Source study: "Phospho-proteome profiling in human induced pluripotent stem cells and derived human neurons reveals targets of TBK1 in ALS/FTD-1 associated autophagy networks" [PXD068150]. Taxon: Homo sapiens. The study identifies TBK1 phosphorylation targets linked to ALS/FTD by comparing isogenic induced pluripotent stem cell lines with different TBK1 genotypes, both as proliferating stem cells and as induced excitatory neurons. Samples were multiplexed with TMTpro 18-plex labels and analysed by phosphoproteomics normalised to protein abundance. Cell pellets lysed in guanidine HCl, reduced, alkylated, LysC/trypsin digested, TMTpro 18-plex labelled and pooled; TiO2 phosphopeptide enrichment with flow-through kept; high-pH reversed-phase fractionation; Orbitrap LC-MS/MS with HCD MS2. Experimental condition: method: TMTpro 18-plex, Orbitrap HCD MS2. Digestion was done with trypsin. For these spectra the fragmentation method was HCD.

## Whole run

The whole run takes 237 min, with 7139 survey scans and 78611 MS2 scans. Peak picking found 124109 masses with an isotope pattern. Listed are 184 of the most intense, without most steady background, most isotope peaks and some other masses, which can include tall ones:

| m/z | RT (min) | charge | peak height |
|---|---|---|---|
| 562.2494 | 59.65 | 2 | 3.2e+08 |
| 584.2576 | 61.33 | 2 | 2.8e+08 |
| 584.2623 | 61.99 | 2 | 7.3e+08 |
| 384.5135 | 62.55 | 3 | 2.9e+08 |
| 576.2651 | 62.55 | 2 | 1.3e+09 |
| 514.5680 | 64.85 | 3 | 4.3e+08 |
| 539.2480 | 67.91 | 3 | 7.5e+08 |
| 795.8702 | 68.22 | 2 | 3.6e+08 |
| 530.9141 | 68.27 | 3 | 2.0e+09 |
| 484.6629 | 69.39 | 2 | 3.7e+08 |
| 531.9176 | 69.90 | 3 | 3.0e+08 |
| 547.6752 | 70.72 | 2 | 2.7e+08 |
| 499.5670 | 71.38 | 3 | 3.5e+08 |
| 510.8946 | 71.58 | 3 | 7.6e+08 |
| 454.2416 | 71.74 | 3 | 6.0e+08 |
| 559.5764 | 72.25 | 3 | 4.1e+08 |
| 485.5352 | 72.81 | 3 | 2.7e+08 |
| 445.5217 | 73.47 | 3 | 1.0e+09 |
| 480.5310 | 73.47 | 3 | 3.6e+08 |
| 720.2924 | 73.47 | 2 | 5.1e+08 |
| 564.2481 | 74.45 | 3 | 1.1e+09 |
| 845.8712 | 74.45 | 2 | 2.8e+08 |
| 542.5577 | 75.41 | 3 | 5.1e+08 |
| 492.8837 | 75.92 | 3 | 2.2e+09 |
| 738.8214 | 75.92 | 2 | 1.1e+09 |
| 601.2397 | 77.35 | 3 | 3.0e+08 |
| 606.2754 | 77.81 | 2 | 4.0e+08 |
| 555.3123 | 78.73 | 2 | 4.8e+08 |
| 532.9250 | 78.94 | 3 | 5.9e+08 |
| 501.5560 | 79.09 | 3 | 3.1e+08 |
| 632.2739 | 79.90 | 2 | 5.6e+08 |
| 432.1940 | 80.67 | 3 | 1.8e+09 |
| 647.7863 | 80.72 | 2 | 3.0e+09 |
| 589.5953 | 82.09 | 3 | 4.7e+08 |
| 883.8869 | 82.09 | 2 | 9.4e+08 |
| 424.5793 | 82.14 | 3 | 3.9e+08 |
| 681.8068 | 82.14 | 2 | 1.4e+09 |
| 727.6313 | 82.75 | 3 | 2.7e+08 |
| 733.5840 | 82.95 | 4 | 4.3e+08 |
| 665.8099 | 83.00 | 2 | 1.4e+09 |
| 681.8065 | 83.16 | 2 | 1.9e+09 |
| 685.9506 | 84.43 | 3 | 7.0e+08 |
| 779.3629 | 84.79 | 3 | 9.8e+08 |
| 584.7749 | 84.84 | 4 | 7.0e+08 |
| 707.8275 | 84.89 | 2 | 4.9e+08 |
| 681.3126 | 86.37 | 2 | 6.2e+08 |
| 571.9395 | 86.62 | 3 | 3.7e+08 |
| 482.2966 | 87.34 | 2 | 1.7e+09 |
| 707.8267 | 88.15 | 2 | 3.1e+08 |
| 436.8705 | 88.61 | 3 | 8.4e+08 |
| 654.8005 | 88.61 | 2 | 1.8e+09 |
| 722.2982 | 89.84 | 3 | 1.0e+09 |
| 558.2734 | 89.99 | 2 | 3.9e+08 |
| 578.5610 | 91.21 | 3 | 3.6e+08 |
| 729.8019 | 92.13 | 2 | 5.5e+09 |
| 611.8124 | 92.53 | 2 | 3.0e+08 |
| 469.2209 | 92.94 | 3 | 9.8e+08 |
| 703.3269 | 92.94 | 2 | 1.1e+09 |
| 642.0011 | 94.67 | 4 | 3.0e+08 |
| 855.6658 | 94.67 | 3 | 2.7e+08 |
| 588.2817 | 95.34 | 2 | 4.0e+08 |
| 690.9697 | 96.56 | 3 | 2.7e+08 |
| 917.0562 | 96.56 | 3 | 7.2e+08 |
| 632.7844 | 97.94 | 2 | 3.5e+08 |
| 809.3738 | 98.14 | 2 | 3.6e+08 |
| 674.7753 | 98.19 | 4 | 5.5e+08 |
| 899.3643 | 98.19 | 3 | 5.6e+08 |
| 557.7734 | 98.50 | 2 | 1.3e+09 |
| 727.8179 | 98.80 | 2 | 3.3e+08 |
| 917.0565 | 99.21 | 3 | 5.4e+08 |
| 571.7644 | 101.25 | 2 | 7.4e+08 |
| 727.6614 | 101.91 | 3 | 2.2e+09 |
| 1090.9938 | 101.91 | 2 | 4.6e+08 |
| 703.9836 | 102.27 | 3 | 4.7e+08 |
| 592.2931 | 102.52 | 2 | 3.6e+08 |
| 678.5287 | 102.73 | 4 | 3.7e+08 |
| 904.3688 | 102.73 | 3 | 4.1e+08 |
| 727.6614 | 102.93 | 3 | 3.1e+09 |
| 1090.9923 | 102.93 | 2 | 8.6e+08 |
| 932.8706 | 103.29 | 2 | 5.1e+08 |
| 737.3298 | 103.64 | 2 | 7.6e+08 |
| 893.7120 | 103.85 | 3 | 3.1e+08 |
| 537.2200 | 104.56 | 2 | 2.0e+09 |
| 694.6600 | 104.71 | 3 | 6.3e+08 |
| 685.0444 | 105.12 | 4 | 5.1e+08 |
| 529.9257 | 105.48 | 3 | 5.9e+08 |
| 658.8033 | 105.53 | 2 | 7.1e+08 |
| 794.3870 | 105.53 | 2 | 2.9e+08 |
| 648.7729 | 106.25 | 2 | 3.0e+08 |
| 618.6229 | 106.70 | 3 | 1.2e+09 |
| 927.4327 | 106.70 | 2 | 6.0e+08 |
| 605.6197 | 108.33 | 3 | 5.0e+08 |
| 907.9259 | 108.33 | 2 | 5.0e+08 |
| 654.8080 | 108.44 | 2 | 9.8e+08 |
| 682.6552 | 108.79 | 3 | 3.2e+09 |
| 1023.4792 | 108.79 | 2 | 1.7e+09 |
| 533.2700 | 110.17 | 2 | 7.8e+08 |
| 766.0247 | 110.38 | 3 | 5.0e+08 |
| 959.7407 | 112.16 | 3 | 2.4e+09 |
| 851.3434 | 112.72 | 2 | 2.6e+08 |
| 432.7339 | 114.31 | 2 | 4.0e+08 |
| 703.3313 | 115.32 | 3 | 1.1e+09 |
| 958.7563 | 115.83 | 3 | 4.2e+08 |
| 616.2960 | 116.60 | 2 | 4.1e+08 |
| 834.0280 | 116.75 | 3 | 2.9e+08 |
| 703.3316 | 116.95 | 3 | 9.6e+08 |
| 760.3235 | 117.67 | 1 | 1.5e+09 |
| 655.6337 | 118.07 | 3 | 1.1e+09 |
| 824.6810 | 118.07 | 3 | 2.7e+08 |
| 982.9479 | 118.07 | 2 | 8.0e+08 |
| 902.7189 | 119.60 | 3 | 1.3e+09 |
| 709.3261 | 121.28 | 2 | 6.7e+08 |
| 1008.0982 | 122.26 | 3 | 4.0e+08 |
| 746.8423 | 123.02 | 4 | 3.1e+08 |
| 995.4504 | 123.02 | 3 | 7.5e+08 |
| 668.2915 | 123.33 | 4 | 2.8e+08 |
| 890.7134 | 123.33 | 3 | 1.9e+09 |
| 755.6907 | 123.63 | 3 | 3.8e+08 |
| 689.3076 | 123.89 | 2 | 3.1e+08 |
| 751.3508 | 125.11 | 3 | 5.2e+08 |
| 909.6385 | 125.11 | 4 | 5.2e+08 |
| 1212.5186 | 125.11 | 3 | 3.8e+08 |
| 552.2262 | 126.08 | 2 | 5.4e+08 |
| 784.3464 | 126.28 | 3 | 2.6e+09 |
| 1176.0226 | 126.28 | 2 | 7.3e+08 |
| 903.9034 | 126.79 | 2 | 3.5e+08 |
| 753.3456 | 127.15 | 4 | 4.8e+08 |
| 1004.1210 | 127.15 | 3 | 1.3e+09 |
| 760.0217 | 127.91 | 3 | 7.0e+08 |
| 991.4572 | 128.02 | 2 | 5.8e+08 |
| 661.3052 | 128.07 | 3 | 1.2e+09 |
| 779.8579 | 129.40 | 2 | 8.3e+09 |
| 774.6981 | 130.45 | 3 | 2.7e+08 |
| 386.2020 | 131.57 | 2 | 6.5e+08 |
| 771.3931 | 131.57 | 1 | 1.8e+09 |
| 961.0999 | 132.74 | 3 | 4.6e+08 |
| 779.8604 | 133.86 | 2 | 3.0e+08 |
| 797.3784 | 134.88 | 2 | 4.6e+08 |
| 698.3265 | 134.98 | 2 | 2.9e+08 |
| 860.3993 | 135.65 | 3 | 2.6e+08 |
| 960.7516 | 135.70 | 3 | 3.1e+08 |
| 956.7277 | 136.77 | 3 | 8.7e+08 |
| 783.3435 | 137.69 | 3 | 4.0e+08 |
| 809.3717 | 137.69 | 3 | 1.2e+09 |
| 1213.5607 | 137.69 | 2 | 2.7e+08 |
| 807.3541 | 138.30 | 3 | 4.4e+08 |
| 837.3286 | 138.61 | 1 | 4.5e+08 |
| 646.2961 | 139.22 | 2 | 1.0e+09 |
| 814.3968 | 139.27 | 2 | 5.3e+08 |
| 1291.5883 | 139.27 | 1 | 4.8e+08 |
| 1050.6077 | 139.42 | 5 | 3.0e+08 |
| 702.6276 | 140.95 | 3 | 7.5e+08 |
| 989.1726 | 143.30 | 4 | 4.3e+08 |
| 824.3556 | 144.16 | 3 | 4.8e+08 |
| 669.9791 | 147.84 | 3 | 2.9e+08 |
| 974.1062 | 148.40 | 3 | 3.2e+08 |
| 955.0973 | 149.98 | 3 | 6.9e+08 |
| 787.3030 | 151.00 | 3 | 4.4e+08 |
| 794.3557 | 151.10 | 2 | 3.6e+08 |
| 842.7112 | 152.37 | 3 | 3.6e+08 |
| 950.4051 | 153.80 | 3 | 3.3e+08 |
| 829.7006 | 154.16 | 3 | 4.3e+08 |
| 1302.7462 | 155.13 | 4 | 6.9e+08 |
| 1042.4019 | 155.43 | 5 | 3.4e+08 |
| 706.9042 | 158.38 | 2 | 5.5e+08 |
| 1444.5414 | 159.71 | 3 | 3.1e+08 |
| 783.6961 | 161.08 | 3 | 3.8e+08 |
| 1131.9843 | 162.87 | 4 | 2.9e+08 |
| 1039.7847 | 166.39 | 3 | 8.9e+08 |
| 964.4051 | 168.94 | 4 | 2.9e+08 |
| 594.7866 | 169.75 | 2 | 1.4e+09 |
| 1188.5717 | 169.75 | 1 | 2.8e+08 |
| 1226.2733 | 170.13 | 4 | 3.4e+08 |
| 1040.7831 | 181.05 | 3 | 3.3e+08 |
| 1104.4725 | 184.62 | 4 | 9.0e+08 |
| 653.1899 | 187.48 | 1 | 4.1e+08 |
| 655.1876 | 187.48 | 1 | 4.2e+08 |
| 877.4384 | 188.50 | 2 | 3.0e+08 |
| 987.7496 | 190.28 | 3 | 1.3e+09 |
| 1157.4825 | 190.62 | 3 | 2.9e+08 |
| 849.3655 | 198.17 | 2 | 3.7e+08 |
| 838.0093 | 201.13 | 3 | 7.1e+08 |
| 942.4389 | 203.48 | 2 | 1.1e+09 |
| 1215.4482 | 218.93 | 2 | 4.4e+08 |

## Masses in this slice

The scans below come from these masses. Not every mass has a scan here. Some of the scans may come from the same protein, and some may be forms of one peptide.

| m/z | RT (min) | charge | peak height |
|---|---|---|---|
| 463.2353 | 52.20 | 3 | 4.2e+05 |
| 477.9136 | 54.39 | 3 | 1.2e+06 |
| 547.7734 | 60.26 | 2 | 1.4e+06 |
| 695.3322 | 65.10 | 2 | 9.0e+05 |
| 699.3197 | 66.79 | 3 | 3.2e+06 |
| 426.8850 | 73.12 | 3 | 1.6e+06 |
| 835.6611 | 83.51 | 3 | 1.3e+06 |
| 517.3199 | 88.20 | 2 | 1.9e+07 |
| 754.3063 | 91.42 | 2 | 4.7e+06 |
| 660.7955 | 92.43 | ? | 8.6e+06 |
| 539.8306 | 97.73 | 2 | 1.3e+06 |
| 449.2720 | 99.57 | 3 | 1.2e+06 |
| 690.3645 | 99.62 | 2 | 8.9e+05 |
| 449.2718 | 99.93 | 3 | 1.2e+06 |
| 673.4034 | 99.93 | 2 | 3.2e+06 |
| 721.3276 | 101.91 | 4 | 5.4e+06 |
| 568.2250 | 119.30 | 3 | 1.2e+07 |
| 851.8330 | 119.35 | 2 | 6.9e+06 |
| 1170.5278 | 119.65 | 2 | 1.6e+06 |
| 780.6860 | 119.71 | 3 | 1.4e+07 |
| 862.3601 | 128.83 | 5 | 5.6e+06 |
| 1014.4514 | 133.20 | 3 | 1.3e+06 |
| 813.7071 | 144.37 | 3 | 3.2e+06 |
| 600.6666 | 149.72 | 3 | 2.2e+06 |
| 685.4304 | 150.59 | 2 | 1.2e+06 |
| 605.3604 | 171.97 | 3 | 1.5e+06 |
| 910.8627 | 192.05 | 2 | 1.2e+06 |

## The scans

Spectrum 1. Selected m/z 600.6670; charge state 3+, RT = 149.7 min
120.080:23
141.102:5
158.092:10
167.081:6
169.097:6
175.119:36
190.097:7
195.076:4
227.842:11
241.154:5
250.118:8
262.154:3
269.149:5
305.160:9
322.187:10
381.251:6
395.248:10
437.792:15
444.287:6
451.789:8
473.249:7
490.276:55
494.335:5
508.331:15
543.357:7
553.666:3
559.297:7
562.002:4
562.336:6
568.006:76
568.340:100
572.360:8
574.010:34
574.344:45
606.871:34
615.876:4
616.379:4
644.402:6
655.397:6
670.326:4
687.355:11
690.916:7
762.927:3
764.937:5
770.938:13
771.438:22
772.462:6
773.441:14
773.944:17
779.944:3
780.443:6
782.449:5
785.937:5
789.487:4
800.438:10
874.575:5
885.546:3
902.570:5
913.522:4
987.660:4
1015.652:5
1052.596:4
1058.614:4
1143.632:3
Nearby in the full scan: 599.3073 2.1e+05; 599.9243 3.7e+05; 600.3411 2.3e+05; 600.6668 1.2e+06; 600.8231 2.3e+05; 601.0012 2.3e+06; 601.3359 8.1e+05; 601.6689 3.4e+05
Putative IDs:
1) (tmtpro)-RVTQILQS(ph)PAFR (prob. 99%)
Labelled peaks: {"prec-H3PO4 3+ M+1": 568.340, "prec-H3PO4 3+": 568.006, "y4": 490.276, "y1": 175.119, "b8-H3PO4 2+": 606.871, "immonium F": 120.080, "b6 2+": 508.331, "y6-H3PO4": 687.355, "y1-NH3": 158.092, "y7-H3PO4": 800.438, "y2": 322.187, "b4 2+": 395.248, "y2-NH3": 305.160, "b5 2+": 451.789, "b7 2+": 572.360, "y5-H3PO4": 559.297, "b10-H3PO4 2+": 690.916, "y4-NH3": 473.249, "b2-NH3": 543.357, "internal PA": 169.097, "b4-NH3": 772.462, "b9-H3PO4 2+": 655.397, "b3-NH3": 644.402, "a5": 874.575, "b5": 902.570, "internal PA-CO": 141.102, "b6": 1015.652, "y8-H3PO4": 913.522, "b4": 789.487, "a6": 987.660, "b5-NH3": 885.546}

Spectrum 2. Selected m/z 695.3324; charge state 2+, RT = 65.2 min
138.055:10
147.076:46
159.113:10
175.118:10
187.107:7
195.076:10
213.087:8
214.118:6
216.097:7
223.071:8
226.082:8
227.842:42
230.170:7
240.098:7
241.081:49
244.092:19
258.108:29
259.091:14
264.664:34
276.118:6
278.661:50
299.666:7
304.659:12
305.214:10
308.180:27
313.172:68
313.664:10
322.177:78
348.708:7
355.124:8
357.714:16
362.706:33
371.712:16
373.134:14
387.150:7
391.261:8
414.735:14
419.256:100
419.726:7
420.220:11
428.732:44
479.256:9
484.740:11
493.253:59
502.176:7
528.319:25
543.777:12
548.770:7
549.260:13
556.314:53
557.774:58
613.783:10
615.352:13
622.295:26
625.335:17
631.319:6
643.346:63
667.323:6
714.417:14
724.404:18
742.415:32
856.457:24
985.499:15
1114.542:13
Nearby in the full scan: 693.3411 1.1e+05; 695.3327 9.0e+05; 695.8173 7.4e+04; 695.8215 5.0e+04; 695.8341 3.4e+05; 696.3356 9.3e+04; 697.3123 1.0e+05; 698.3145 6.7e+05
Putative IDs:
1) (tmtpro)-NHSVNEEEQ (prob. 99%)
Labelled peaks: {"b1": 419.256, "b3": 643.346, "b6 2+": 493.253, "b7 2+": 557.774, "b2": 556.314, "y1": 147.076, "b5 2+": 428.732, "b4-H2O 2+": 362.706, "b4": 742.415, "y2-H2O": 258.108, "b8 2+": 622.295, "a2": 528.319, "b5": 856.457, "internal NE": 244.092, "b4-H2O": 724.404, "b3-H2O": 625.335, "b4 2+": 371.712, "b6": 985.499, "y2-NH3": 259.091, "internal NEE": 373.134, "a4": 714.417, "b7-NH3 2+": 549.260, "a3": 615.352, "b7": 1114.542, "b6-NH3 2+": 484.740, "b5-NH3 2+": 420.220, "whole tag": 305.214, "internal SV-CO": 159.113, "b8-NH3 2+": 613.783, "internal NEE-H2O": 355.124, "a1": 391.261, "internal NE-H2O": 226.082, "internal NEEE": 502.176, "b5-H2O 2+": 419.726, "b7-H2O 2+": 548.770, "y3-H2O": 387.150, "internal NE-CO": 216.097, "internal SV": 187.107, "y2": 276.118, "internal VN": 214.118}

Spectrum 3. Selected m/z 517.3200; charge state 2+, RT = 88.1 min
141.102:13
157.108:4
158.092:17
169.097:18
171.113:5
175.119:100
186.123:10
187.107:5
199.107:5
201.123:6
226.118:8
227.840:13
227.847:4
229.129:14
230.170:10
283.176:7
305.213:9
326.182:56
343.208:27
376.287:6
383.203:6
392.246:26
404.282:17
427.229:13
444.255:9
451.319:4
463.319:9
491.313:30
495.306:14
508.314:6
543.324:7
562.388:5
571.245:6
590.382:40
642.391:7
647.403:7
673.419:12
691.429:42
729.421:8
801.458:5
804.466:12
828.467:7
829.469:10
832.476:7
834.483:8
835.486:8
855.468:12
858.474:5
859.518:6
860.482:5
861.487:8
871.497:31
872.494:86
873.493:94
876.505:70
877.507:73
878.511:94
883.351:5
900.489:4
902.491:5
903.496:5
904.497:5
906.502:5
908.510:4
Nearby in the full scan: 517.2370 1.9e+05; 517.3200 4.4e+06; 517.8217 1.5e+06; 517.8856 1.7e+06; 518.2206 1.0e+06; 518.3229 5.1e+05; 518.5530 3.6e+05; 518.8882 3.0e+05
Putative IDs:
1) (tmtpro)-SVVTPAR (prob. 99%)
Labelled peaks: {"y1": 175.119, "y3-NH3": 326.182, "b4": 691.429, "b3": 590.382, "b2": 491.313, "y3": 343.208, "b1": 392.246, "y1-NH3": 158.092, "y2-NH3": 229.129, "y4-NH3": 427.229, "b4-H2O": 673.419, "whole tag": 305.213, "a2": 463.319, "y4": 444.255, "y5": 543.324, "y6": 642.391, "prec-H2O 2+": 508.314, "b6": 859.518, "a3": 562.388, "y1-H2O": 157.108}

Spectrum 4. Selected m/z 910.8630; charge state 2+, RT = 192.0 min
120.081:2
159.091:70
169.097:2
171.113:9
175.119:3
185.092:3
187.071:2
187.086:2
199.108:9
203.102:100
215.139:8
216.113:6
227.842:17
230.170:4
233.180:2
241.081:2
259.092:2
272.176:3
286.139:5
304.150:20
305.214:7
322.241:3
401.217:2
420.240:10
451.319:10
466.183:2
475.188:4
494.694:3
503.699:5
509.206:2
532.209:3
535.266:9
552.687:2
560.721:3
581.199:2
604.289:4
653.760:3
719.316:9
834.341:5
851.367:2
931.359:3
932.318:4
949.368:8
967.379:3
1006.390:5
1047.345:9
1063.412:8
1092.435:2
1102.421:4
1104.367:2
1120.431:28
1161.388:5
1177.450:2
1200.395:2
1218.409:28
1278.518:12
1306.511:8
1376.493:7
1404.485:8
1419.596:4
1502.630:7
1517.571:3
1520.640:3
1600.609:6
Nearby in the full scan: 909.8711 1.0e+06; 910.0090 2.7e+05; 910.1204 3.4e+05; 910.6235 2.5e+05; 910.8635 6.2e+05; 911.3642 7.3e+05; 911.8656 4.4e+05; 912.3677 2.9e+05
Putative IDs:
1) (tmtpro)-DDS(ph)DDDGGGWITPS (prob. 99%)
Labelled peaks: {"y2": 203.102, "immonium W": 159.091, "b9": 1218.409, "b9-H3PO4": 1120.431, "y3": 304.150, "b1": 420.240, "internal TP": 199.108, "b6": 1047.345, "internal TP-CO": 171.113, "b2": 535.266, "b4-H3PO4": 719.316, "internal IT": 215.139, "b6-H3PO4": 949.368, "b10": 1404.485, "b10-H3PO4": 1306.511, "b8-H3PO4": 1063.412, "whole tag": 305.214, "a10": 1376.493, "b12-H2O": 1600.609, "b5-H3PO4": 834.341, "b7-H3PO4": 1006.390, "b8": 1161.388, "y3-H2O": 286.139, "b11-H3PO4": 1419.596, "b5": 932.318, "b3-H3PO4": 604.289, "y2-H2O": 185.092, "b12-H3PO4": 1520.640, "b11": 1517.571, "internal WIT": 401.217, "b9-H2O": 1200.395, "b7": 1104.367}

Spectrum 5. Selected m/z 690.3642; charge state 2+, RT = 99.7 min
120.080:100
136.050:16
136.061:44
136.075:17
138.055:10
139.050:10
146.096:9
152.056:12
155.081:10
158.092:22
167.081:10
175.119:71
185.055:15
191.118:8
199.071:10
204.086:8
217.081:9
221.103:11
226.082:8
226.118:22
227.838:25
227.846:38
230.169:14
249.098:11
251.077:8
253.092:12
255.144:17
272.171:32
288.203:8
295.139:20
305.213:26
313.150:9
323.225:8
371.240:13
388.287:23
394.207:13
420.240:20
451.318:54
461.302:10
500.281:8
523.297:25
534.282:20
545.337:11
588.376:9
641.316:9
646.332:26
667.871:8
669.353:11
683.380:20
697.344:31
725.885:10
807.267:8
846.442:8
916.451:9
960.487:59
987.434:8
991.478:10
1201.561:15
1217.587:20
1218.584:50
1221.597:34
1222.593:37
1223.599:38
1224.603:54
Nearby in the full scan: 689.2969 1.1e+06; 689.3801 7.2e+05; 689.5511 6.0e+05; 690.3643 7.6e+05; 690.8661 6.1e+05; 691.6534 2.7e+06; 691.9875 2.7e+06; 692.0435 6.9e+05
Putative IDs:
1) (tmtpro)-DNYPQSVPR (prob. 99%)
Labelled peaks: {"y1": 175.119, "y8": 960.487, "y2": 272.171, "b3": 697.344, "whole tag": 305.213, "y1-NH3": 158.092, "b1": 420.240, "b2": 534.282, "y6": 683.380, "internal PQS-H2O": 295.139, "y2-NH3": 255.144, "immonium Y": 136.075, "y3": 371.240, "a3": 669.353, "b6-H2O": 991.478, "internal PQS": 313.150, "y7": 846.442}

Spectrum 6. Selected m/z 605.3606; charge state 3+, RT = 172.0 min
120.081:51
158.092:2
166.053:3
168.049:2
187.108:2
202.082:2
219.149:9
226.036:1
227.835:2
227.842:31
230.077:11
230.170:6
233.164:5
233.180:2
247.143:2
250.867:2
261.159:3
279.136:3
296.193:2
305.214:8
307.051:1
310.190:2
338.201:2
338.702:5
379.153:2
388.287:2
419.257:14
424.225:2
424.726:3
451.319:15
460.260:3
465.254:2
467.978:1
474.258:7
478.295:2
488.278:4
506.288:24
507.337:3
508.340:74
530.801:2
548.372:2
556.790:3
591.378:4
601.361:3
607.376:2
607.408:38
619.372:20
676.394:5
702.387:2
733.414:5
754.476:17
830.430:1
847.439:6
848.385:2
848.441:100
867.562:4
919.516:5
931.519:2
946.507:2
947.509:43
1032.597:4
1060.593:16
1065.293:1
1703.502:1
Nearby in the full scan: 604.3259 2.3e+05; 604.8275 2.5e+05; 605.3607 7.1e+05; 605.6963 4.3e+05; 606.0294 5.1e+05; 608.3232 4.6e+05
Putative IDs:
1) (tmtpro)-NSLGGDVLFVGK(tmtpro) (prob. 99%)
Labelled peaks: {"b6": 848.441, "y2": 508.340, "immonium F": 120.081, "b7": 947.509, "y3": 607.408, "b2": 506.288, "b3": 619.372, "y4": 754.476, "b8": 1060.593, "y1": 451.319, "b1": 419.257, "internal GGD": 230.077, "internal FV-CO": 219.149, "whole tag": 305.214, "b5": 733.414, "a7": 919.516, "b4": 676.394, "internal LF-CO": 233.164, "b2-H2O": 488.278, "y5": 867.562, "a8": 1032.597, "a3": 591.378, "b3-H2O": 601.361, "internal LF": 261.159, "a2": 478.295, "internal FV": 247.143, "b6-H2O": 830.430}

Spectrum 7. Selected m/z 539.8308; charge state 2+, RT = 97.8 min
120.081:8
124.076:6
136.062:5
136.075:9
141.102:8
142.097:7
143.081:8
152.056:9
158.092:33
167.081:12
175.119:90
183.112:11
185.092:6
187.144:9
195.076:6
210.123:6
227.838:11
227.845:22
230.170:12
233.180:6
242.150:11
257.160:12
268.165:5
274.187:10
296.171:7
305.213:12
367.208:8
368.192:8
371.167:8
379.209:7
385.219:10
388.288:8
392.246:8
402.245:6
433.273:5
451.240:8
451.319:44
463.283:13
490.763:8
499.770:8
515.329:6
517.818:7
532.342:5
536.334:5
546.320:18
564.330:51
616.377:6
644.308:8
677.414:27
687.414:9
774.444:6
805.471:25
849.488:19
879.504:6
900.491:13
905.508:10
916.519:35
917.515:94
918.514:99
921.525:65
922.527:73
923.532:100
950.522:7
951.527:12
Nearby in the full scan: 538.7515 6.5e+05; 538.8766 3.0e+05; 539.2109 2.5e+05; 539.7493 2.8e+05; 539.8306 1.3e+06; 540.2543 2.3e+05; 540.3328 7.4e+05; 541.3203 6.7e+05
Putative IDs:
1) (tmtpro)-SATLQVR (prob. 99%)
Labelled peaks: {"y1": 175.119, "b3": 564.330, "y1-NH3": 158.092, "b4": 677.414, "b5": 805.471, "b3-H2O": 546.320, "b2": 463.283, "y2-NH3": 257.160, "whole tag": 305.213, "y2": 274.187, "y3-NH3": 385.219, "y6": 687.414, "b1": 392.246, "y4": 515.329, "y3": 402.245, "y5": 616.377, "a3": 536.334}

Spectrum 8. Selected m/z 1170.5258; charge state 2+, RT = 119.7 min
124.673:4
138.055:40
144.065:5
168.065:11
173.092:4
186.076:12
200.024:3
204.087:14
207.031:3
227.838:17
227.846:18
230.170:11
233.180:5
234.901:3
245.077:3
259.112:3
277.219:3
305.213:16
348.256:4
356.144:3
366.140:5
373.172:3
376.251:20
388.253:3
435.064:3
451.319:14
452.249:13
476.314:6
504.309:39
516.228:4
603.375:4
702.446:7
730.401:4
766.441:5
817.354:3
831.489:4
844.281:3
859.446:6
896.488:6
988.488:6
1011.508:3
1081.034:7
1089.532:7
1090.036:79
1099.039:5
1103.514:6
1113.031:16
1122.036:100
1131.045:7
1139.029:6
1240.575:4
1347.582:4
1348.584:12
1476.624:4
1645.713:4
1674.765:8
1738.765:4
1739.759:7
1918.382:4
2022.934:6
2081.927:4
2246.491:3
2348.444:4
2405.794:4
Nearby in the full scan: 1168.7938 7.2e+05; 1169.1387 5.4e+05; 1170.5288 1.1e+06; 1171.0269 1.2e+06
Putative IDs:
1) (tmtpro)-AQPEEEDEDEVS(ph)M(ox)K(tmtpro) (prob. 99%)
Labelled peaks: {"b2": 504.309, "b1": 376.251, "whole tag": 305.213, "y1": 451.319, "y12-H3PO4 M+1": 1739.759, "b7": 1103.514, "b5": 859.446, "a2": 476.314, "b6": 988.488, "y4-H3PO4": 766.441, "b9": 1347.582, "b4": 730.401, "b10": 1476.624, "a1": 348.256, "y12-H3PO4": 1738.765}

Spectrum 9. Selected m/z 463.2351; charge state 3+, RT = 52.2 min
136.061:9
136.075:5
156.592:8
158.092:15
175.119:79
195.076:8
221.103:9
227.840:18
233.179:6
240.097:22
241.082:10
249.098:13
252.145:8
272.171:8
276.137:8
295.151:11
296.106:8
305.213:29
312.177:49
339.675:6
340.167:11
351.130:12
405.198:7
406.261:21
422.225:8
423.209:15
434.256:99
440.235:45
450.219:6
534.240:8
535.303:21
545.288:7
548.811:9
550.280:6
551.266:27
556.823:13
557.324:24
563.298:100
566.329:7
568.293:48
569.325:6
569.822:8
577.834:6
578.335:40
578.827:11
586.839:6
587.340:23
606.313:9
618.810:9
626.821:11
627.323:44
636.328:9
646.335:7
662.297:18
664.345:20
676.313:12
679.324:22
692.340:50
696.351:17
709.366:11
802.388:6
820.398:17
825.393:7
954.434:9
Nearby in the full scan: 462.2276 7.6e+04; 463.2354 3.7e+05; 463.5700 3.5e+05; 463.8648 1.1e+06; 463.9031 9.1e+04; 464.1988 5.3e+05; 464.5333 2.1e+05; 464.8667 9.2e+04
Putative IDs:
1) (tmtpro)-EEEQQQHR (prob. 99%)
Labelled peaks: {"b2": 563.298, "b1": 434.256, "y1": 175.119, "b3": 692.340, "y2": 312.177, "y4": 568.293, "y3": 440.235, "whole tag": 305.213, "y4-NH3": 551.266, "y5-NH3": 679.324, "a2": 535.303, "a1": 406.261, "a3": 664.345, "y5": 696.351, "b4": 820.398, "y3-NH3": 423.209, "y1-NH3": 158.092, "y5-NH3 2+": 340.167, "y2-NH3": 295.151, "y7": 954.434, "y3-H2O": 422.225, "y4-NH3 2+": 276.137, "y2 2+": 156.592, "y6": 825.393, "b2-H2O": 545.288, "b4-H2O": 802.388, "y4-H2O": 550.280}

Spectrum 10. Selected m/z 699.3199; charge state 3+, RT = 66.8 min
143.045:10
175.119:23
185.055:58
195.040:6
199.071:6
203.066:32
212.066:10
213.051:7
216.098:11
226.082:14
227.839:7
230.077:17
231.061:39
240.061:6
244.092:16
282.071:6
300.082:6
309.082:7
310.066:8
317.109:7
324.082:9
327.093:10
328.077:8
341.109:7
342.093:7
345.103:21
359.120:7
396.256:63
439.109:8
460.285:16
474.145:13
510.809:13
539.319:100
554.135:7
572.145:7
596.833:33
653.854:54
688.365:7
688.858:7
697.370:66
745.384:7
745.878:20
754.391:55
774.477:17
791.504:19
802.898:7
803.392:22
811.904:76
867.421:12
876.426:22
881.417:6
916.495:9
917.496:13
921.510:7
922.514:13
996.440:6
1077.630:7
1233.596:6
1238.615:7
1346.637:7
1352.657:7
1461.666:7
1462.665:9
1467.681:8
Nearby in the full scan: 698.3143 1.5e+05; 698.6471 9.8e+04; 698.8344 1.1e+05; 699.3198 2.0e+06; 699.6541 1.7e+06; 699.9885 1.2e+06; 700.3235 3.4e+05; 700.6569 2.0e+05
Putative IDs:
1) DDNEDNSNDGTQPSK(tmtpro)R (prob. 99%)
Labelled peaks: {"y7 2+": 539.319, "y12 2+": 811.904, "y10 2+": 697.370, "y4 2+": 396.256, "y11 2+": 754.391, "y9 2+": 653.854, "b2": 231.061, "y8 2+": 596.833, "a2": 203.066, "y1": 175.119, "y13 2+": 876.426, "y12-NH3 2+": 803.392, "b3": 345.103, "y11-NH3 2+": 745.878, "y4": 791.504, "internal DN": 230.077, "y4-NH3": 774.477, "internal NE": 244.092, "y5 2+": 460.285, "internal NE-H2O": 226.082, "y6 2+": 510.809, "b4": 474.145, "y13-H2O 2+": 867.421, "internal NE-CO": 216.098, "b3-H2O": 327.093, "b3-NH3": 328.077, "internal DNE-H2O": 341.109, "internal DNE": 359.120, "a3": 317.109, "y12-H2O 2+": 802.898, "y10-NH3 2+": 688.858, "b2-H2O": 213.051, "y10-H2O 2+": 688.365, "y11-H2O 2+": 745.384, "b5-NH3": 572.145, "y7": 1077.630}

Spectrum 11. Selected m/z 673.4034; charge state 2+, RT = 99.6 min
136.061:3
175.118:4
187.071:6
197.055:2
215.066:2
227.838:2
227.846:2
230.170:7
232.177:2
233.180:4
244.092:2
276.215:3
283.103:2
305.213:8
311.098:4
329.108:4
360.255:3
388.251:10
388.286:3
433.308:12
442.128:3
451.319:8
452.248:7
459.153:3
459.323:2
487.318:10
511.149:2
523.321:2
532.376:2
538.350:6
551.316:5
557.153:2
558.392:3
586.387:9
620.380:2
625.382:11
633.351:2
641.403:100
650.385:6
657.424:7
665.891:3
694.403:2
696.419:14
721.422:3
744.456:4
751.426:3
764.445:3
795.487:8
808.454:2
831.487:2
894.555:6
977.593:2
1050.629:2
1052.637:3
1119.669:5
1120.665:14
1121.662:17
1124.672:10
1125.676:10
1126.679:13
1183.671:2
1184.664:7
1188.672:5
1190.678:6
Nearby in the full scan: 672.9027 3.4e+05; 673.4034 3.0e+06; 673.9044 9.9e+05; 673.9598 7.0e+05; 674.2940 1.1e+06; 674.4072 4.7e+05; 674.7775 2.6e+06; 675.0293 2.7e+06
Putative IDs:
1) (tmtpro)-M(ox)VVASSK(tmtpro) (prob. 99%)
Labelled peaks: {"prec-CH4SO 2+": 641.403, "y4": 696.419, "y1-H2O": 433.308, "y3": 625.382, "b2-CH4SO": 487.318, "b3-CH4SO": 586.387, "y5": 795.487, "whole tag": 305.213, "y1": 451.319, "b4-CH4SO": 657.424, "b1": 452.248, "y2": 538.350, "y6": 894.555, "b3": 650.385, "b2": 551.316, "b5-CH4SO": 744.456, "b4": 721.422, "a2": 523.321, "b5": 808.454, "b6-CH4SO": 831.487}

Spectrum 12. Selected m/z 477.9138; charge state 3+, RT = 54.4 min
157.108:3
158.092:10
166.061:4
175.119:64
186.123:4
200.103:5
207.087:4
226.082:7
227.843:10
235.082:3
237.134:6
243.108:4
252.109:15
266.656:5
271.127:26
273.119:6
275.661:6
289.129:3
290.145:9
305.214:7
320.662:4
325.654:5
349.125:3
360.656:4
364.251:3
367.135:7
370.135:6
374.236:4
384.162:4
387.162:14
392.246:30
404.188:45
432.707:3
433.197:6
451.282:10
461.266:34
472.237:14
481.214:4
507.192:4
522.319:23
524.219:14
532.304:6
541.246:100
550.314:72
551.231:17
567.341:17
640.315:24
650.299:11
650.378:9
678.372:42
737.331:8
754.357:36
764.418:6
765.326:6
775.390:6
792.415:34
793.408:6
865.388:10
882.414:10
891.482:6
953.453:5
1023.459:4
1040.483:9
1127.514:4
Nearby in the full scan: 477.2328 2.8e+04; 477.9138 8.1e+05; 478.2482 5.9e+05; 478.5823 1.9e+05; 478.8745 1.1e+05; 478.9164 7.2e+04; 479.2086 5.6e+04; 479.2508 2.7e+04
Putative IDs:
1) (tmtpro)-SSAQNVHNDR (prob. 99%)
Labelled peaks: {"y4": 541.246, "b3": 550.314, "y1": 175.119, "y3": 404.188, "b4": 678.372, "y6": 754.357, "b2-H2O": 461.266, "b5": 792.415, "b1": 392.246, "y4 2+": 271.127, "y5": 640.315, "a3": 522.319, "internal HN": 252.109, "prec-NH3 3+": 472.237, "y4-NH3": 524.219, "y3-NH3": 387.162, "y7": 882.414, "a2": 451.282, "y7-NH3": 865.388, "y1-NH3": 158.092, "y2": 290.145, "y9": 1040.483, "a4": 650.378, "y6-NH3": 737.331, "internal HND": 367.135, "whole tag": 305.214, "a5": 764.418, "b6": 891.482, "b5-NH3": 775.390, "b3-H2O": 532.304, "y2-NH3": 273.119, "internal VH": 237.134, "y7-NH3 2+": 433.197, "y8": 953.453, "internal AQ": 200.103, "y9-NH3": 1023.459, "internal QN": 243.108, "y5 2+": 320.662, "a1": 364.251, "y1-H2O": 157.108, "y7-H2O 2+": 432.707}

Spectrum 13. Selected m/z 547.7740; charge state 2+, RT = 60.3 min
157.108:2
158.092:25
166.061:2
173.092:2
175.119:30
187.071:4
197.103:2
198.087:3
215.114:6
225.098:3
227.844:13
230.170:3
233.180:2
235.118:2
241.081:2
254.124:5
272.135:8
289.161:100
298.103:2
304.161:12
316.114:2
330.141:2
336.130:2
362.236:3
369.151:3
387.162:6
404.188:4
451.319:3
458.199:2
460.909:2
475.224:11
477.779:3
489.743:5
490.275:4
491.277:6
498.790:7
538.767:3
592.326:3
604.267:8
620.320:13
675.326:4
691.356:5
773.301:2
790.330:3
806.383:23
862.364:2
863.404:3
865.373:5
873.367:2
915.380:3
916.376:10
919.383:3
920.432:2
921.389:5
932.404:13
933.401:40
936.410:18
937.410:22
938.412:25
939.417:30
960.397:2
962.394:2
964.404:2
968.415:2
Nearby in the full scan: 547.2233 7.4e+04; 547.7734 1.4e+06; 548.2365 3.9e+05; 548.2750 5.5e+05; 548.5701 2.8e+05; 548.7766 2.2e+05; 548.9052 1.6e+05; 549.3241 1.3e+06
Putative IDs:
1) (tmtpro)-GEEADGGR (prob. 99%)
Labelled peaks: {"y3": 289.161, "y1": 175.119, "y1-NH3": 158.092, "b5": 806.383, "b3": 620.320, "y5": 475.224, "y6": 604.267, "y3-NH3": 272.135, "b2": 491.277, "y2-NH3": 215.114, "y4-NH3": 387.162, "b4": 691.356, "y4": 404.188, "internal AD": 187.071, "prec-H2O 2+": 538.767, "a3": 592.326, "b1": 362.236, "b6": 863.404, "internal EAD-H2O": 298.103, "internal EAD": 316.114, "y1-H2O": 157.108, "b7": 920.432, "y5-NH3": 458.199}

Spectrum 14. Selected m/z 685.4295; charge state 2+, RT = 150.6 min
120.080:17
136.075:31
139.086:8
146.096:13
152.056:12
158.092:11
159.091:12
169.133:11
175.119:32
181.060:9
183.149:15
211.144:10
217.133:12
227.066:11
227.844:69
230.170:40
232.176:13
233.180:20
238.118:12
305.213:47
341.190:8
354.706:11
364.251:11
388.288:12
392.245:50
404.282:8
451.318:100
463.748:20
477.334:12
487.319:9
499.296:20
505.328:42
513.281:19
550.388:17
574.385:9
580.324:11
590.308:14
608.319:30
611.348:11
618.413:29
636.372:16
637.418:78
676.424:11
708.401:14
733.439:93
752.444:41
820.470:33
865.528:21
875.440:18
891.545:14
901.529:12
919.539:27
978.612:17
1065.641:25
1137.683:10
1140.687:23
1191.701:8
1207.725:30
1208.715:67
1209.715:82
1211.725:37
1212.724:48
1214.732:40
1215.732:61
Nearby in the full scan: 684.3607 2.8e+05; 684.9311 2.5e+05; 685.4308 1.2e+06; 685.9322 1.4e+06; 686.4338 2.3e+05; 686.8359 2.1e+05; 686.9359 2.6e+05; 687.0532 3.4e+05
Putative IDs:
1) (tmtpro)-SLLDSVK(tmtpro) (prob. 99%)
Labelled peaks: {"y1": 451.318, "b4": 733.439, "y3": 637.418, "b1": 392.245, "whole tag": 305.213, "b2": 505.328, "y4": 752.444, "b5": 820.470, "b3": 618.413, "b6": 919.539, "y5": 865.528, "y6": 978.612, "y2": 550.388, "a6": 891.545, "b6-H2O": 901.529, "a2": 477.334, "prec-H2O 2+": 676.424, "a1": 364.251, "b2-H2O": 487.319}

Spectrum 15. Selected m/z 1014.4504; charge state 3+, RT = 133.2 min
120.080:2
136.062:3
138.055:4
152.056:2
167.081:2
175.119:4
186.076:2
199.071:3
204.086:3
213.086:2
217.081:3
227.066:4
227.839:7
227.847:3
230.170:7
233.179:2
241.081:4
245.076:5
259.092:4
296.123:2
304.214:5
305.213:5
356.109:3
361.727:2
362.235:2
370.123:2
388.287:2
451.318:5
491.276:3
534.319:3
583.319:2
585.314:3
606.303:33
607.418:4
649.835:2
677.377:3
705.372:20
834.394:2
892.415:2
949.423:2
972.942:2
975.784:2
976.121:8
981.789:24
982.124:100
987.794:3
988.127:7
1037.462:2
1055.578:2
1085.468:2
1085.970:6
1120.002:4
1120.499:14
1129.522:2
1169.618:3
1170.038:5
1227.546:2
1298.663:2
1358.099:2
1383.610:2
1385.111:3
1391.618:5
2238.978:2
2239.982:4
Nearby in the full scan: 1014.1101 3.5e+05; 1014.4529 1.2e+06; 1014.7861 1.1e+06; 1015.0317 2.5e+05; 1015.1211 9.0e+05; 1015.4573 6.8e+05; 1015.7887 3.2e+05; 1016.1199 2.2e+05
Putative IDs:
1) (tmtpro)-GEDVPS(ph)EEEEEEENGFEDRK(tmtpro) (prob. 99%)
Labelled peaks: {"b3": 606.303, "prec-H3PO4 3+": 981.789, "b4": 705.372, "y2 2+": 304.214, "y1": 451.318, "whole tag": 305.213, "y16-H3PO4 M+1": 2239.982, "y2": 607.418, "y16-H3PO4 2+": 1120.002, "b2": 491.276, "y7 2+": 585.314, "y7": 1169.618, "a4": 677.377, "y6": 1055.578, "y8": 1298.663, "b1": 362.235, "b8-H3PO4": 1129.522, "immonium F": 120.080, "y16-H3PO4": 2238.978, "y3 2+": 361.727, "y8 2+": 649.835, "y11-H2O 2+": 834.394}

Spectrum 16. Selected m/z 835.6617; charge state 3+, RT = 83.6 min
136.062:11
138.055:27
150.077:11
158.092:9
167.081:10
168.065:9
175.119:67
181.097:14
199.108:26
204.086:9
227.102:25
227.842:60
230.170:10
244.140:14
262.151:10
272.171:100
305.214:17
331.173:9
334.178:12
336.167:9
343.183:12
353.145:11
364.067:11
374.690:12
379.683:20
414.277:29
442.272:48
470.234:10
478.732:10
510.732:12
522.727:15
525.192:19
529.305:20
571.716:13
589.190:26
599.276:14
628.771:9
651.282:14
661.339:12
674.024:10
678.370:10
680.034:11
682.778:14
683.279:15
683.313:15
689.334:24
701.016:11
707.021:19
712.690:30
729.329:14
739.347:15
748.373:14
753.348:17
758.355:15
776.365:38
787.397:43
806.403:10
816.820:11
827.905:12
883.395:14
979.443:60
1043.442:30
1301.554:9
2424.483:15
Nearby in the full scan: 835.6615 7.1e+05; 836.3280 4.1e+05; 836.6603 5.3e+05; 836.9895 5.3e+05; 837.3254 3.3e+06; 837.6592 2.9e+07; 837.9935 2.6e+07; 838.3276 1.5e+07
Putative IDs:
1) (tmtpro)-HSC(cam)SPM(ox)GDGDPEAM(ox)EES(ph)PR (prob. 99%)
Labelled peaks: {"y2": 272.171, "y1": 175.119, "b1": 442.272, "b4": 776.365, "y9-H3PO4": 1043.442, "a1": 414.277, "internal PM(ox)GDGD": 589.190, "b3": 689.334, "b2": 529.305, "b4-H2O 2+": 379.683, "whole tag": 305.214, "b4-H2O": 758.355, "b10 2+ M+1": 683.279, "y5-H3PO4": 599.276, "a4": 748.373, "b10 2+": 682.778, "b6 2+": 510.732, "a3": 661.339, "y4-H3PO4": 470.234, "y1-NH3": 158.092, "b3-H2O 2+": 336.167}

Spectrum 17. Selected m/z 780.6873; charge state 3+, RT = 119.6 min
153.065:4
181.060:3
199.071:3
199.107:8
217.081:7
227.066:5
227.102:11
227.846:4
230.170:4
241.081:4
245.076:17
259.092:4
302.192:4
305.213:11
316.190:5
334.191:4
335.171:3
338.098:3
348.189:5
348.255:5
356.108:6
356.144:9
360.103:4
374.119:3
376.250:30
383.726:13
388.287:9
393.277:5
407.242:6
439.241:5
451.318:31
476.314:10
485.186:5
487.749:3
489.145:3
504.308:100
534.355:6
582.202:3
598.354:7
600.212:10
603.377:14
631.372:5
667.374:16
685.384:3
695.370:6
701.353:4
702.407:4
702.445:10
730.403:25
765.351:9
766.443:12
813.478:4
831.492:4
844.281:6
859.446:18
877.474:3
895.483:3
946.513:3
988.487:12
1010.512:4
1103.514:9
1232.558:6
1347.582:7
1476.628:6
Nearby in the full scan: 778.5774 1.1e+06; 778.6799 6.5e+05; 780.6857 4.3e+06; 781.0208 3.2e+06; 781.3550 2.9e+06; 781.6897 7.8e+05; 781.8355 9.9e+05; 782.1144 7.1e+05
Same neutral mass as scan 8, in a different charge state and at about the same time. Shared peaks include that scan's b2, b4, b5, b6, b7, b9, b10 and y1.
Putative IDs:
1) (tmtpro)-AQPEEEDEDEVS(ph)M(ox)K(tmtpro) (prob. 99%)
Labelled peaks: {"b2": 504.308, "y1": 451.318, "b1": 376.250, "b4": 730.403, "b5": 859.446, "internal ED": 245.076, "y3-H3PO4": 667.374, "y4-H3PO4 2+": 383.726, "y4-H3PO4": 766.443, "b6": 988.487, "whole tag": 305.213, "internal PE": 227.102, "internal PEEED": 600.212, "a2": 476.314, "b7": 1103.514, "internal PEE": 356.144, "y3": 765.351, "internal PE-CO": 199.107, "y2": 598.354, "internal ED-CO": 217.081, "b9": 1347.582, "internal EED-H2O": 356.108, "b10": 1476.628, "b8": 1232.558, "y2-CH4SO": 534.355, "a1": 348.255, "internal ED-H2O": 227.066, "internal PEEE": 485.186, "y6-H3PO4": 1010.512, "internal DED": 360.103, "internal EE-H2O": 241.081, "y3-H3PO4 2+": 334.191, "y3-CH4SO": 701.353, "internal EE": 259.092, "a4": 702.407, "y5-H3PO4": 895.483, "internal EDED": 489.145, "internal EED": 374.119}

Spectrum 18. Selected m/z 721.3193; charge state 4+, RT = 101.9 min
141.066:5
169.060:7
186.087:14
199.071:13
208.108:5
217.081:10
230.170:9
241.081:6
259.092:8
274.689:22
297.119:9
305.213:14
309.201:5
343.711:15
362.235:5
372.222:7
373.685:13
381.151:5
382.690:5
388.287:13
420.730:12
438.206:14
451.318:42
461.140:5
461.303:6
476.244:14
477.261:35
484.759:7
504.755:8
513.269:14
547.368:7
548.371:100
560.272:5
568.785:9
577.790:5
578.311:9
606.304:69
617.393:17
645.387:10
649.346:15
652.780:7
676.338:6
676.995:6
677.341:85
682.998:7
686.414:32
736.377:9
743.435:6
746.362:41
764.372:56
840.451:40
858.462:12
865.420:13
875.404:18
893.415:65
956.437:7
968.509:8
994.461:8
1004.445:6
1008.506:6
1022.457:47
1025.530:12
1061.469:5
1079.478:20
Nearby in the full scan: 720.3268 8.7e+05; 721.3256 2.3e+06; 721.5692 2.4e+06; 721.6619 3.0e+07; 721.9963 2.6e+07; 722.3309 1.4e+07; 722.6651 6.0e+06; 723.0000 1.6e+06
Putative IDs:
1) (tmtpro)-C(cam)TQM(ox)YHYPC(cam)AAGAGTFQDFSHI (prob. 30%)
Labelled peaks: {"y7": 893.415, "y7-H2O": 875.404, "y7-H2O 2+": 438.206, "whole tag": 305.213, "y8": 994.461, "b7 2+": 652.780, "b5": 1004.445, "b3-H2O": 676.338}

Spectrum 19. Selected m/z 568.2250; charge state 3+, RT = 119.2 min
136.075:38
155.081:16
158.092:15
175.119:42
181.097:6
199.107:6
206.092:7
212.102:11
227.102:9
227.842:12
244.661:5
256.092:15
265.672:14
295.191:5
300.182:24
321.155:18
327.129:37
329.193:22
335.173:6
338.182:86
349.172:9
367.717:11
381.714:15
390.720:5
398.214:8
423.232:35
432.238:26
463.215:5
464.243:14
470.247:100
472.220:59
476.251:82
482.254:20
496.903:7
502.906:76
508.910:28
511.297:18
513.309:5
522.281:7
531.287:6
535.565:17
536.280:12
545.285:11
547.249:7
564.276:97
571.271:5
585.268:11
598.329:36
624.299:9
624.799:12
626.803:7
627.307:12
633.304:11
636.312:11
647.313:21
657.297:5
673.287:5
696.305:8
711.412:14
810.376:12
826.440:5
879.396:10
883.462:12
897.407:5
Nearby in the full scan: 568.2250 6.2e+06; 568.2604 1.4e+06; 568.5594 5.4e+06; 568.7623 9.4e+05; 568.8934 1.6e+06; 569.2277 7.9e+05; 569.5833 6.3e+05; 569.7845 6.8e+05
Putative IDs:
1) (tmtpro)-S(ph)RS(ph)YT(ph)PEYR (prob. 95%)
Labelled peaks: {"y4": 564.276, "y2": 338.182, "b1": 472.220, "y1": 175.119, "immonium Y": 136.075, "y5-H3PO4": 647.313, "y2-NH3": 321.155, "prec-H3PO4 3+": 535.565, "y1-NH3": 158.092, "b2-H3PO4 2+": 265.672, "y6-H3PO4": 810.376, "b3-H3PO4 2+": 349.172, "y4-NH3": 547.249}

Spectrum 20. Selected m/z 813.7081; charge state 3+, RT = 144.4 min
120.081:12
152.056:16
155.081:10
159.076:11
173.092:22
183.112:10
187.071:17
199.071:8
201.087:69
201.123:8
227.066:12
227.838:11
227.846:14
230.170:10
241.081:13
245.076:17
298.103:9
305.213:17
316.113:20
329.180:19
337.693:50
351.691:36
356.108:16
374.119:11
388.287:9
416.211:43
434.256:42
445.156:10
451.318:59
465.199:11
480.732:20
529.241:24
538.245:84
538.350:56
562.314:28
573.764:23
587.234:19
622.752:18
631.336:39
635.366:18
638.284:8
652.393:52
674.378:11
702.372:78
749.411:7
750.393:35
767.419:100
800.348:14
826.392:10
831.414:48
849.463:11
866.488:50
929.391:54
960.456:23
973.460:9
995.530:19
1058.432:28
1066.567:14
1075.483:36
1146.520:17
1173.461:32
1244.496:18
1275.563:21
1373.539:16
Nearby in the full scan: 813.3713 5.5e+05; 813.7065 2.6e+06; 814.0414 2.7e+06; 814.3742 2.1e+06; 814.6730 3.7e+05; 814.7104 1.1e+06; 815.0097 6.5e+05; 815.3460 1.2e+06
Putative IDs:
1) (tmtpro)-EQS(ph)AEEDAEAEVDNSK(tmtpro) (prob. 99%)
Labelled peaks: {"y4": 767.419, "b4-H3PO4": 702.372, "internal AE": 201.087, "y1": 451.318, "y2": 538.350, "b5": 929.391, "y3": 652.393, "y5": 866.488, "b5-H3PO4": 831.414, "b1": 434.256, "b3-H3PO4": 631.336, "b7-H3PO4": 1075.483, "y4-NH3": 750.393, "b7": 1173.461, "b6": 1058.432, "b2": 562.314, "b6-H3PO4": 960.456, "internal AE-CO": 173.092, "b9-H3PO4": 1275.563, "internal EDA": 316.113, "y6": 995.530, "b8": 1244.496, "y3-NH3": 635.366, "internal ED": 245.076, "whole tag": 305.213, "b8-H3PO4": 1146.520, "internal DA": 187.071, "internal EED-H2O": 356.108, "b9": 1373.539, "b4": 800.348, "y7": 1066.567, "internal ED-H2O": 227.066, "y5-NH3": 849.463, "internal DA-CO": 159.076, "internal EED": 374.119, "internal AEED": 445.156, "internal EDA-H2O": 298.103, "y4-H2O": 749.411}

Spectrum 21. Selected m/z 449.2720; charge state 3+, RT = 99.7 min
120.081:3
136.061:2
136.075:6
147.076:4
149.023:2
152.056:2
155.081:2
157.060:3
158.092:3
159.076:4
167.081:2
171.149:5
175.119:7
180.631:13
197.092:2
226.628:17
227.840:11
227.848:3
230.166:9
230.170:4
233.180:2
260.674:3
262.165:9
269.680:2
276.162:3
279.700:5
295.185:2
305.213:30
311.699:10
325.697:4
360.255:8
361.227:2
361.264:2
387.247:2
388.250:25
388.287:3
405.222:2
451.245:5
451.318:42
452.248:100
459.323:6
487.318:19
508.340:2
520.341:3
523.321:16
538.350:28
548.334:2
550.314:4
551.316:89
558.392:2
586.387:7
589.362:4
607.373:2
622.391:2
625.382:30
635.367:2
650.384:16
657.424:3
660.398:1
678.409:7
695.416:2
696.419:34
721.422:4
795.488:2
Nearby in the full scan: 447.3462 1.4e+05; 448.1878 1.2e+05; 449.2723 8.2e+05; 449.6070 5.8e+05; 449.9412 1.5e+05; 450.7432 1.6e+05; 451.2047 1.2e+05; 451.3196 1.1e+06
The same neutral mass as scan 11, in a different charge state and at about the same time. Shared peaks include that scan's b2, b3, b4, y1, y2, y3, y4 and y5.
Putative IDs:
1) (tmtpro)-M(ox)VVASSK(tmtpro) (prob. 99%)
Labelled peaks: {"b1": 452.248, "b2": 551.316, "y1": 451.318, "y4": 696.419, "whole tag": 305.213, "y3": 625.382, "y2": 538.350, "b2-CH4SO": 487.318, "b3": 650.384, "a2": 523.321, "y4-H2O": 678.409, "b3-CH4SO": 586.387, "b4": 721.422, "internal AS": 159.076, "y2-H2O 2+": 260.674, "b4-CH4SO": 657.424, "y2-H2O": 520.341, "y3-H2O": 607.373, "y2 2+": 269.680, "a3": 622.391, "y5": 795.488}

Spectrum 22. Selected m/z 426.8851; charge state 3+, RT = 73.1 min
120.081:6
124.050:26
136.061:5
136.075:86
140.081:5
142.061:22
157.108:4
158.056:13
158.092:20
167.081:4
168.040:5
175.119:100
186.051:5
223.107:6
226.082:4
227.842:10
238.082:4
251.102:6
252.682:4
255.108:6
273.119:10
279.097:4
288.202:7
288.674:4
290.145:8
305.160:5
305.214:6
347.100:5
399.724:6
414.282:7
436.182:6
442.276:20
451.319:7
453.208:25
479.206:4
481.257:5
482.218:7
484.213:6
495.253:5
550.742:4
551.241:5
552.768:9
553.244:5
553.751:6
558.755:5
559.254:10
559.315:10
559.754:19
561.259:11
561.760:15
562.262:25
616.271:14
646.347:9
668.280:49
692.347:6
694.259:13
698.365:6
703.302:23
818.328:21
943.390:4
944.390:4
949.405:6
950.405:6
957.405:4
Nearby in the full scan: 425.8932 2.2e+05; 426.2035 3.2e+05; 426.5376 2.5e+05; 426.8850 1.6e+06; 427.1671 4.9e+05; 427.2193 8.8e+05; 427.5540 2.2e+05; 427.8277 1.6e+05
Putative IDs:
1) (tmtpro)-RDSYYDR (prob. 99%)
Labelled peaks: {"y1": 175.119, "immonium Y": 136.075, "y3": 453.208, "y5": 703.302, "y6": 818.328, "y1-NH3": 158.092, "y4": 616.271, "b2-NH3": 559.315, "y2-NH3": 273.119, "b6 2+": 552.768, "b3-NH3": 646.347, "y2": 290.145, "whole tag": 305.214, "internal SY-CO": 223.107, "y3-NH3": 436.182, "internal SY": 251.102, "b5 2+": 495.253, "internal YD": 279.097, "b2 2+": 288.674, "y1-H2O": 157.108}

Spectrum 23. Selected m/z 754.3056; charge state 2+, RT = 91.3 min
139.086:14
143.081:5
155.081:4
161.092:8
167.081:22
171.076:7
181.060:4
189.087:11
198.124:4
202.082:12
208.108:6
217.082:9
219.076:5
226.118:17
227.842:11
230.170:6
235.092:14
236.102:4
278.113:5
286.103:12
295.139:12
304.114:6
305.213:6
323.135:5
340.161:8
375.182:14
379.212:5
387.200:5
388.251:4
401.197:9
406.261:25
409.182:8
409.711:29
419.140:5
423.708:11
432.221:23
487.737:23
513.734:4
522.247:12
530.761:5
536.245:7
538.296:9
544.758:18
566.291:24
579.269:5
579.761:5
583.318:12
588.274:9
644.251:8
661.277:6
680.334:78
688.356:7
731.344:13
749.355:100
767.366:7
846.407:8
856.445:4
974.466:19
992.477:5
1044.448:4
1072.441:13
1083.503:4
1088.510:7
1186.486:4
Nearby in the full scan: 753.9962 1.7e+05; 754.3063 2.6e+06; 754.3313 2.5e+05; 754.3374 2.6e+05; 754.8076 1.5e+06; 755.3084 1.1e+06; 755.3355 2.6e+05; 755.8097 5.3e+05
Putative IDs:
1) (tmtpro)-TC(cam)NS(ph)PQNSTD (prob. 99%)
Labelled peaks: {"b4-H3PO4": 749.355, "b3": 680.334, "b1": 406.261, "b2": 566.291, "b6-H3PO4": 974.466, "internal PQ": 226.118, "y2": 235.092, "b6": 1072.441, "internal NS": 202.082, "internal ST": 189.087, "y2-H2O": 217.082, "a2": 538.296, "internal PQN": 340.161, "b5-H3PO4": 846.407, "internal ST-CO": 161.092, "y6-NH3": 644.251, "b7-H3PO4": 1088.510, "internal ST-H2O": 171.076, "whole tag": 305.213, "y6": 661.277, "y3-H2O": 304.114, "y4-NH3": 419.140, "b7": 1186.486, "internal PQ-CO": 198.124, "a6": 1044.448}

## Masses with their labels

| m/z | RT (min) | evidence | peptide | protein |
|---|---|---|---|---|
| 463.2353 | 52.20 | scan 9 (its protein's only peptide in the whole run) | (tmtpro)-EEEQQQHR | LEMD3 (rests on one peptide) |
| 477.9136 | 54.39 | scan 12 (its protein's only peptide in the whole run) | (tmtpro)-SSAQNVHNDR | KATNA1 (rests on one peptide) |
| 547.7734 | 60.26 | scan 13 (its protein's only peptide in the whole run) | (tmtpro)-GEEADGGR | ZCCHC3 (rests on one peptide) |
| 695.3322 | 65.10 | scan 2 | (tmtpro)-NHSVNEEEQ | USP10 |
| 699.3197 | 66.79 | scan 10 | DDNEDNSNDGTQPSK(tmtpro)R | PHF10 |
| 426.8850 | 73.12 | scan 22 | (tmtpro)-RDSYYDR | TRA2A |
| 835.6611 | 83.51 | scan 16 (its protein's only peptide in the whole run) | (tmtpro)-HSC(cam)SPM(ox)GDGDPEAM(ox)EES(ph)PR | USP36 (rests on one peptide) |
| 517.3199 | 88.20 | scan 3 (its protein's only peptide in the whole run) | (tmtpro)-SVVTPAR | LYPLA2 (or a close relative) (rests on one peptide) |
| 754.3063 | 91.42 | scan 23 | (tmtpro)-TC(cam)NS(ph)PQNSTD | USP10 |
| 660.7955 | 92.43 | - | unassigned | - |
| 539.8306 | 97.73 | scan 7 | (tmtpro)-SATLQVR | NOB1 |
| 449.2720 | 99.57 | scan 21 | (tmtpro)-M(ox)VVASSK(tmtpro) | MTHFD1 |
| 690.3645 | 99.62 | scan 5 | (tmtpro)-DNYPQSVPR | MYO1C |
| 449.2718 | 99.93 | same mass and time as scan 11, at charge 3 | (tmtpro)-M(ox)VVASSK(tmtpro) | MTHFD1 |
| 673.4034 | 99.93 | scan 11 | (tmtpro)-M(ox)VVASSK(tmtpro) | MTHFD1 |
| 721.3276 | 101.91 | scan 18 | (tmtpro)-C(cam)TQM(ox)YHYPC(cam)AAGAGTFQDFSHI (only a guess) | KMT2C, if the peptide is right |
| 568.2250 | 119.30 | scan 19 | (tmtpro)-S(ph)RS(ph)YT(ph)PEYR | TRA2A |
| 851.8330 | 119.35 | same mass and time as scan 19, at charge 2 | (tmtpro)-S(ph)RS(ph)YT(ph)PEYR | TRA2A |
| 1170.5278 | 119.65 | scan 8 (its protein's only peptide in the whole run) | (tmtpro)-AQPEEEDEDEVS(ph)M(ox)K(tmtpro) | FKBP15 (rests on one peptide) |
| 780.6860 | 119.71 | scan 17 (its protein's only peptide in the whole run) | (tmtpro)-AQPEEEDEDEVS(ph)M(ox)K(tmtpro) | FKBP15 (rests on one peptide) |
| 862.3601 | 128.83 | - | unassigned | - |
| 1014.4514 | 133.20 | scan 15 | (tmtpro)-GEDVPS(ph)EEEEEEENGFEDRK(tmtpro) | NOB1 |
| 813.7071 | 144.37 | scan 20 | (tmtpro)-EQS(ph)AEEDAEAEVDNSK(tmtpro) | KMT2C |
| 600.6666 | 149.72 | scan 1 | (tmtpro)-RVTQILQS(ph)PAFR | ADD3 |
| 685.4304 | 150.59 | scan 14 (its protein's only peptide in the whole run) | (tmtpro)-SLLDSVK(tmtpro) | PTK2 (rests on one peptide) |
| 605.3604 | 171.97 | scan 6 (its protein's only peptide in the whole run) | (tmtpro)-NSLGGDVLFVGK(tmtpro) | XRN2 (rests on one peptide) |
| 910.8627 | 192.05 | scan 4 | (tmtpro)-DDS(ph)DDDGGGWITPS | NOB1 |

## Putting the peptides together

- Scans 2 and 23: 2 peptides of Ubiquitin carboxyl-terminal hydrolase 10 (USP10, Q14694). These scans cover residues 208-217 and 561-569 of its 798 residues.
- Scans 4, 7 and 15: 3 peptides of RNA-binding protein NOB1 (NOB1, Q9ULX3). These scans cover residues 179-212 and 382-388 of its 412 residues.
- Scans 19 and 22: 2 peptides of Transformer-2 protein homolog alpha (TRA2A, Q13595). These scans cover residues 84-92 and 234-240 of its 282 residues.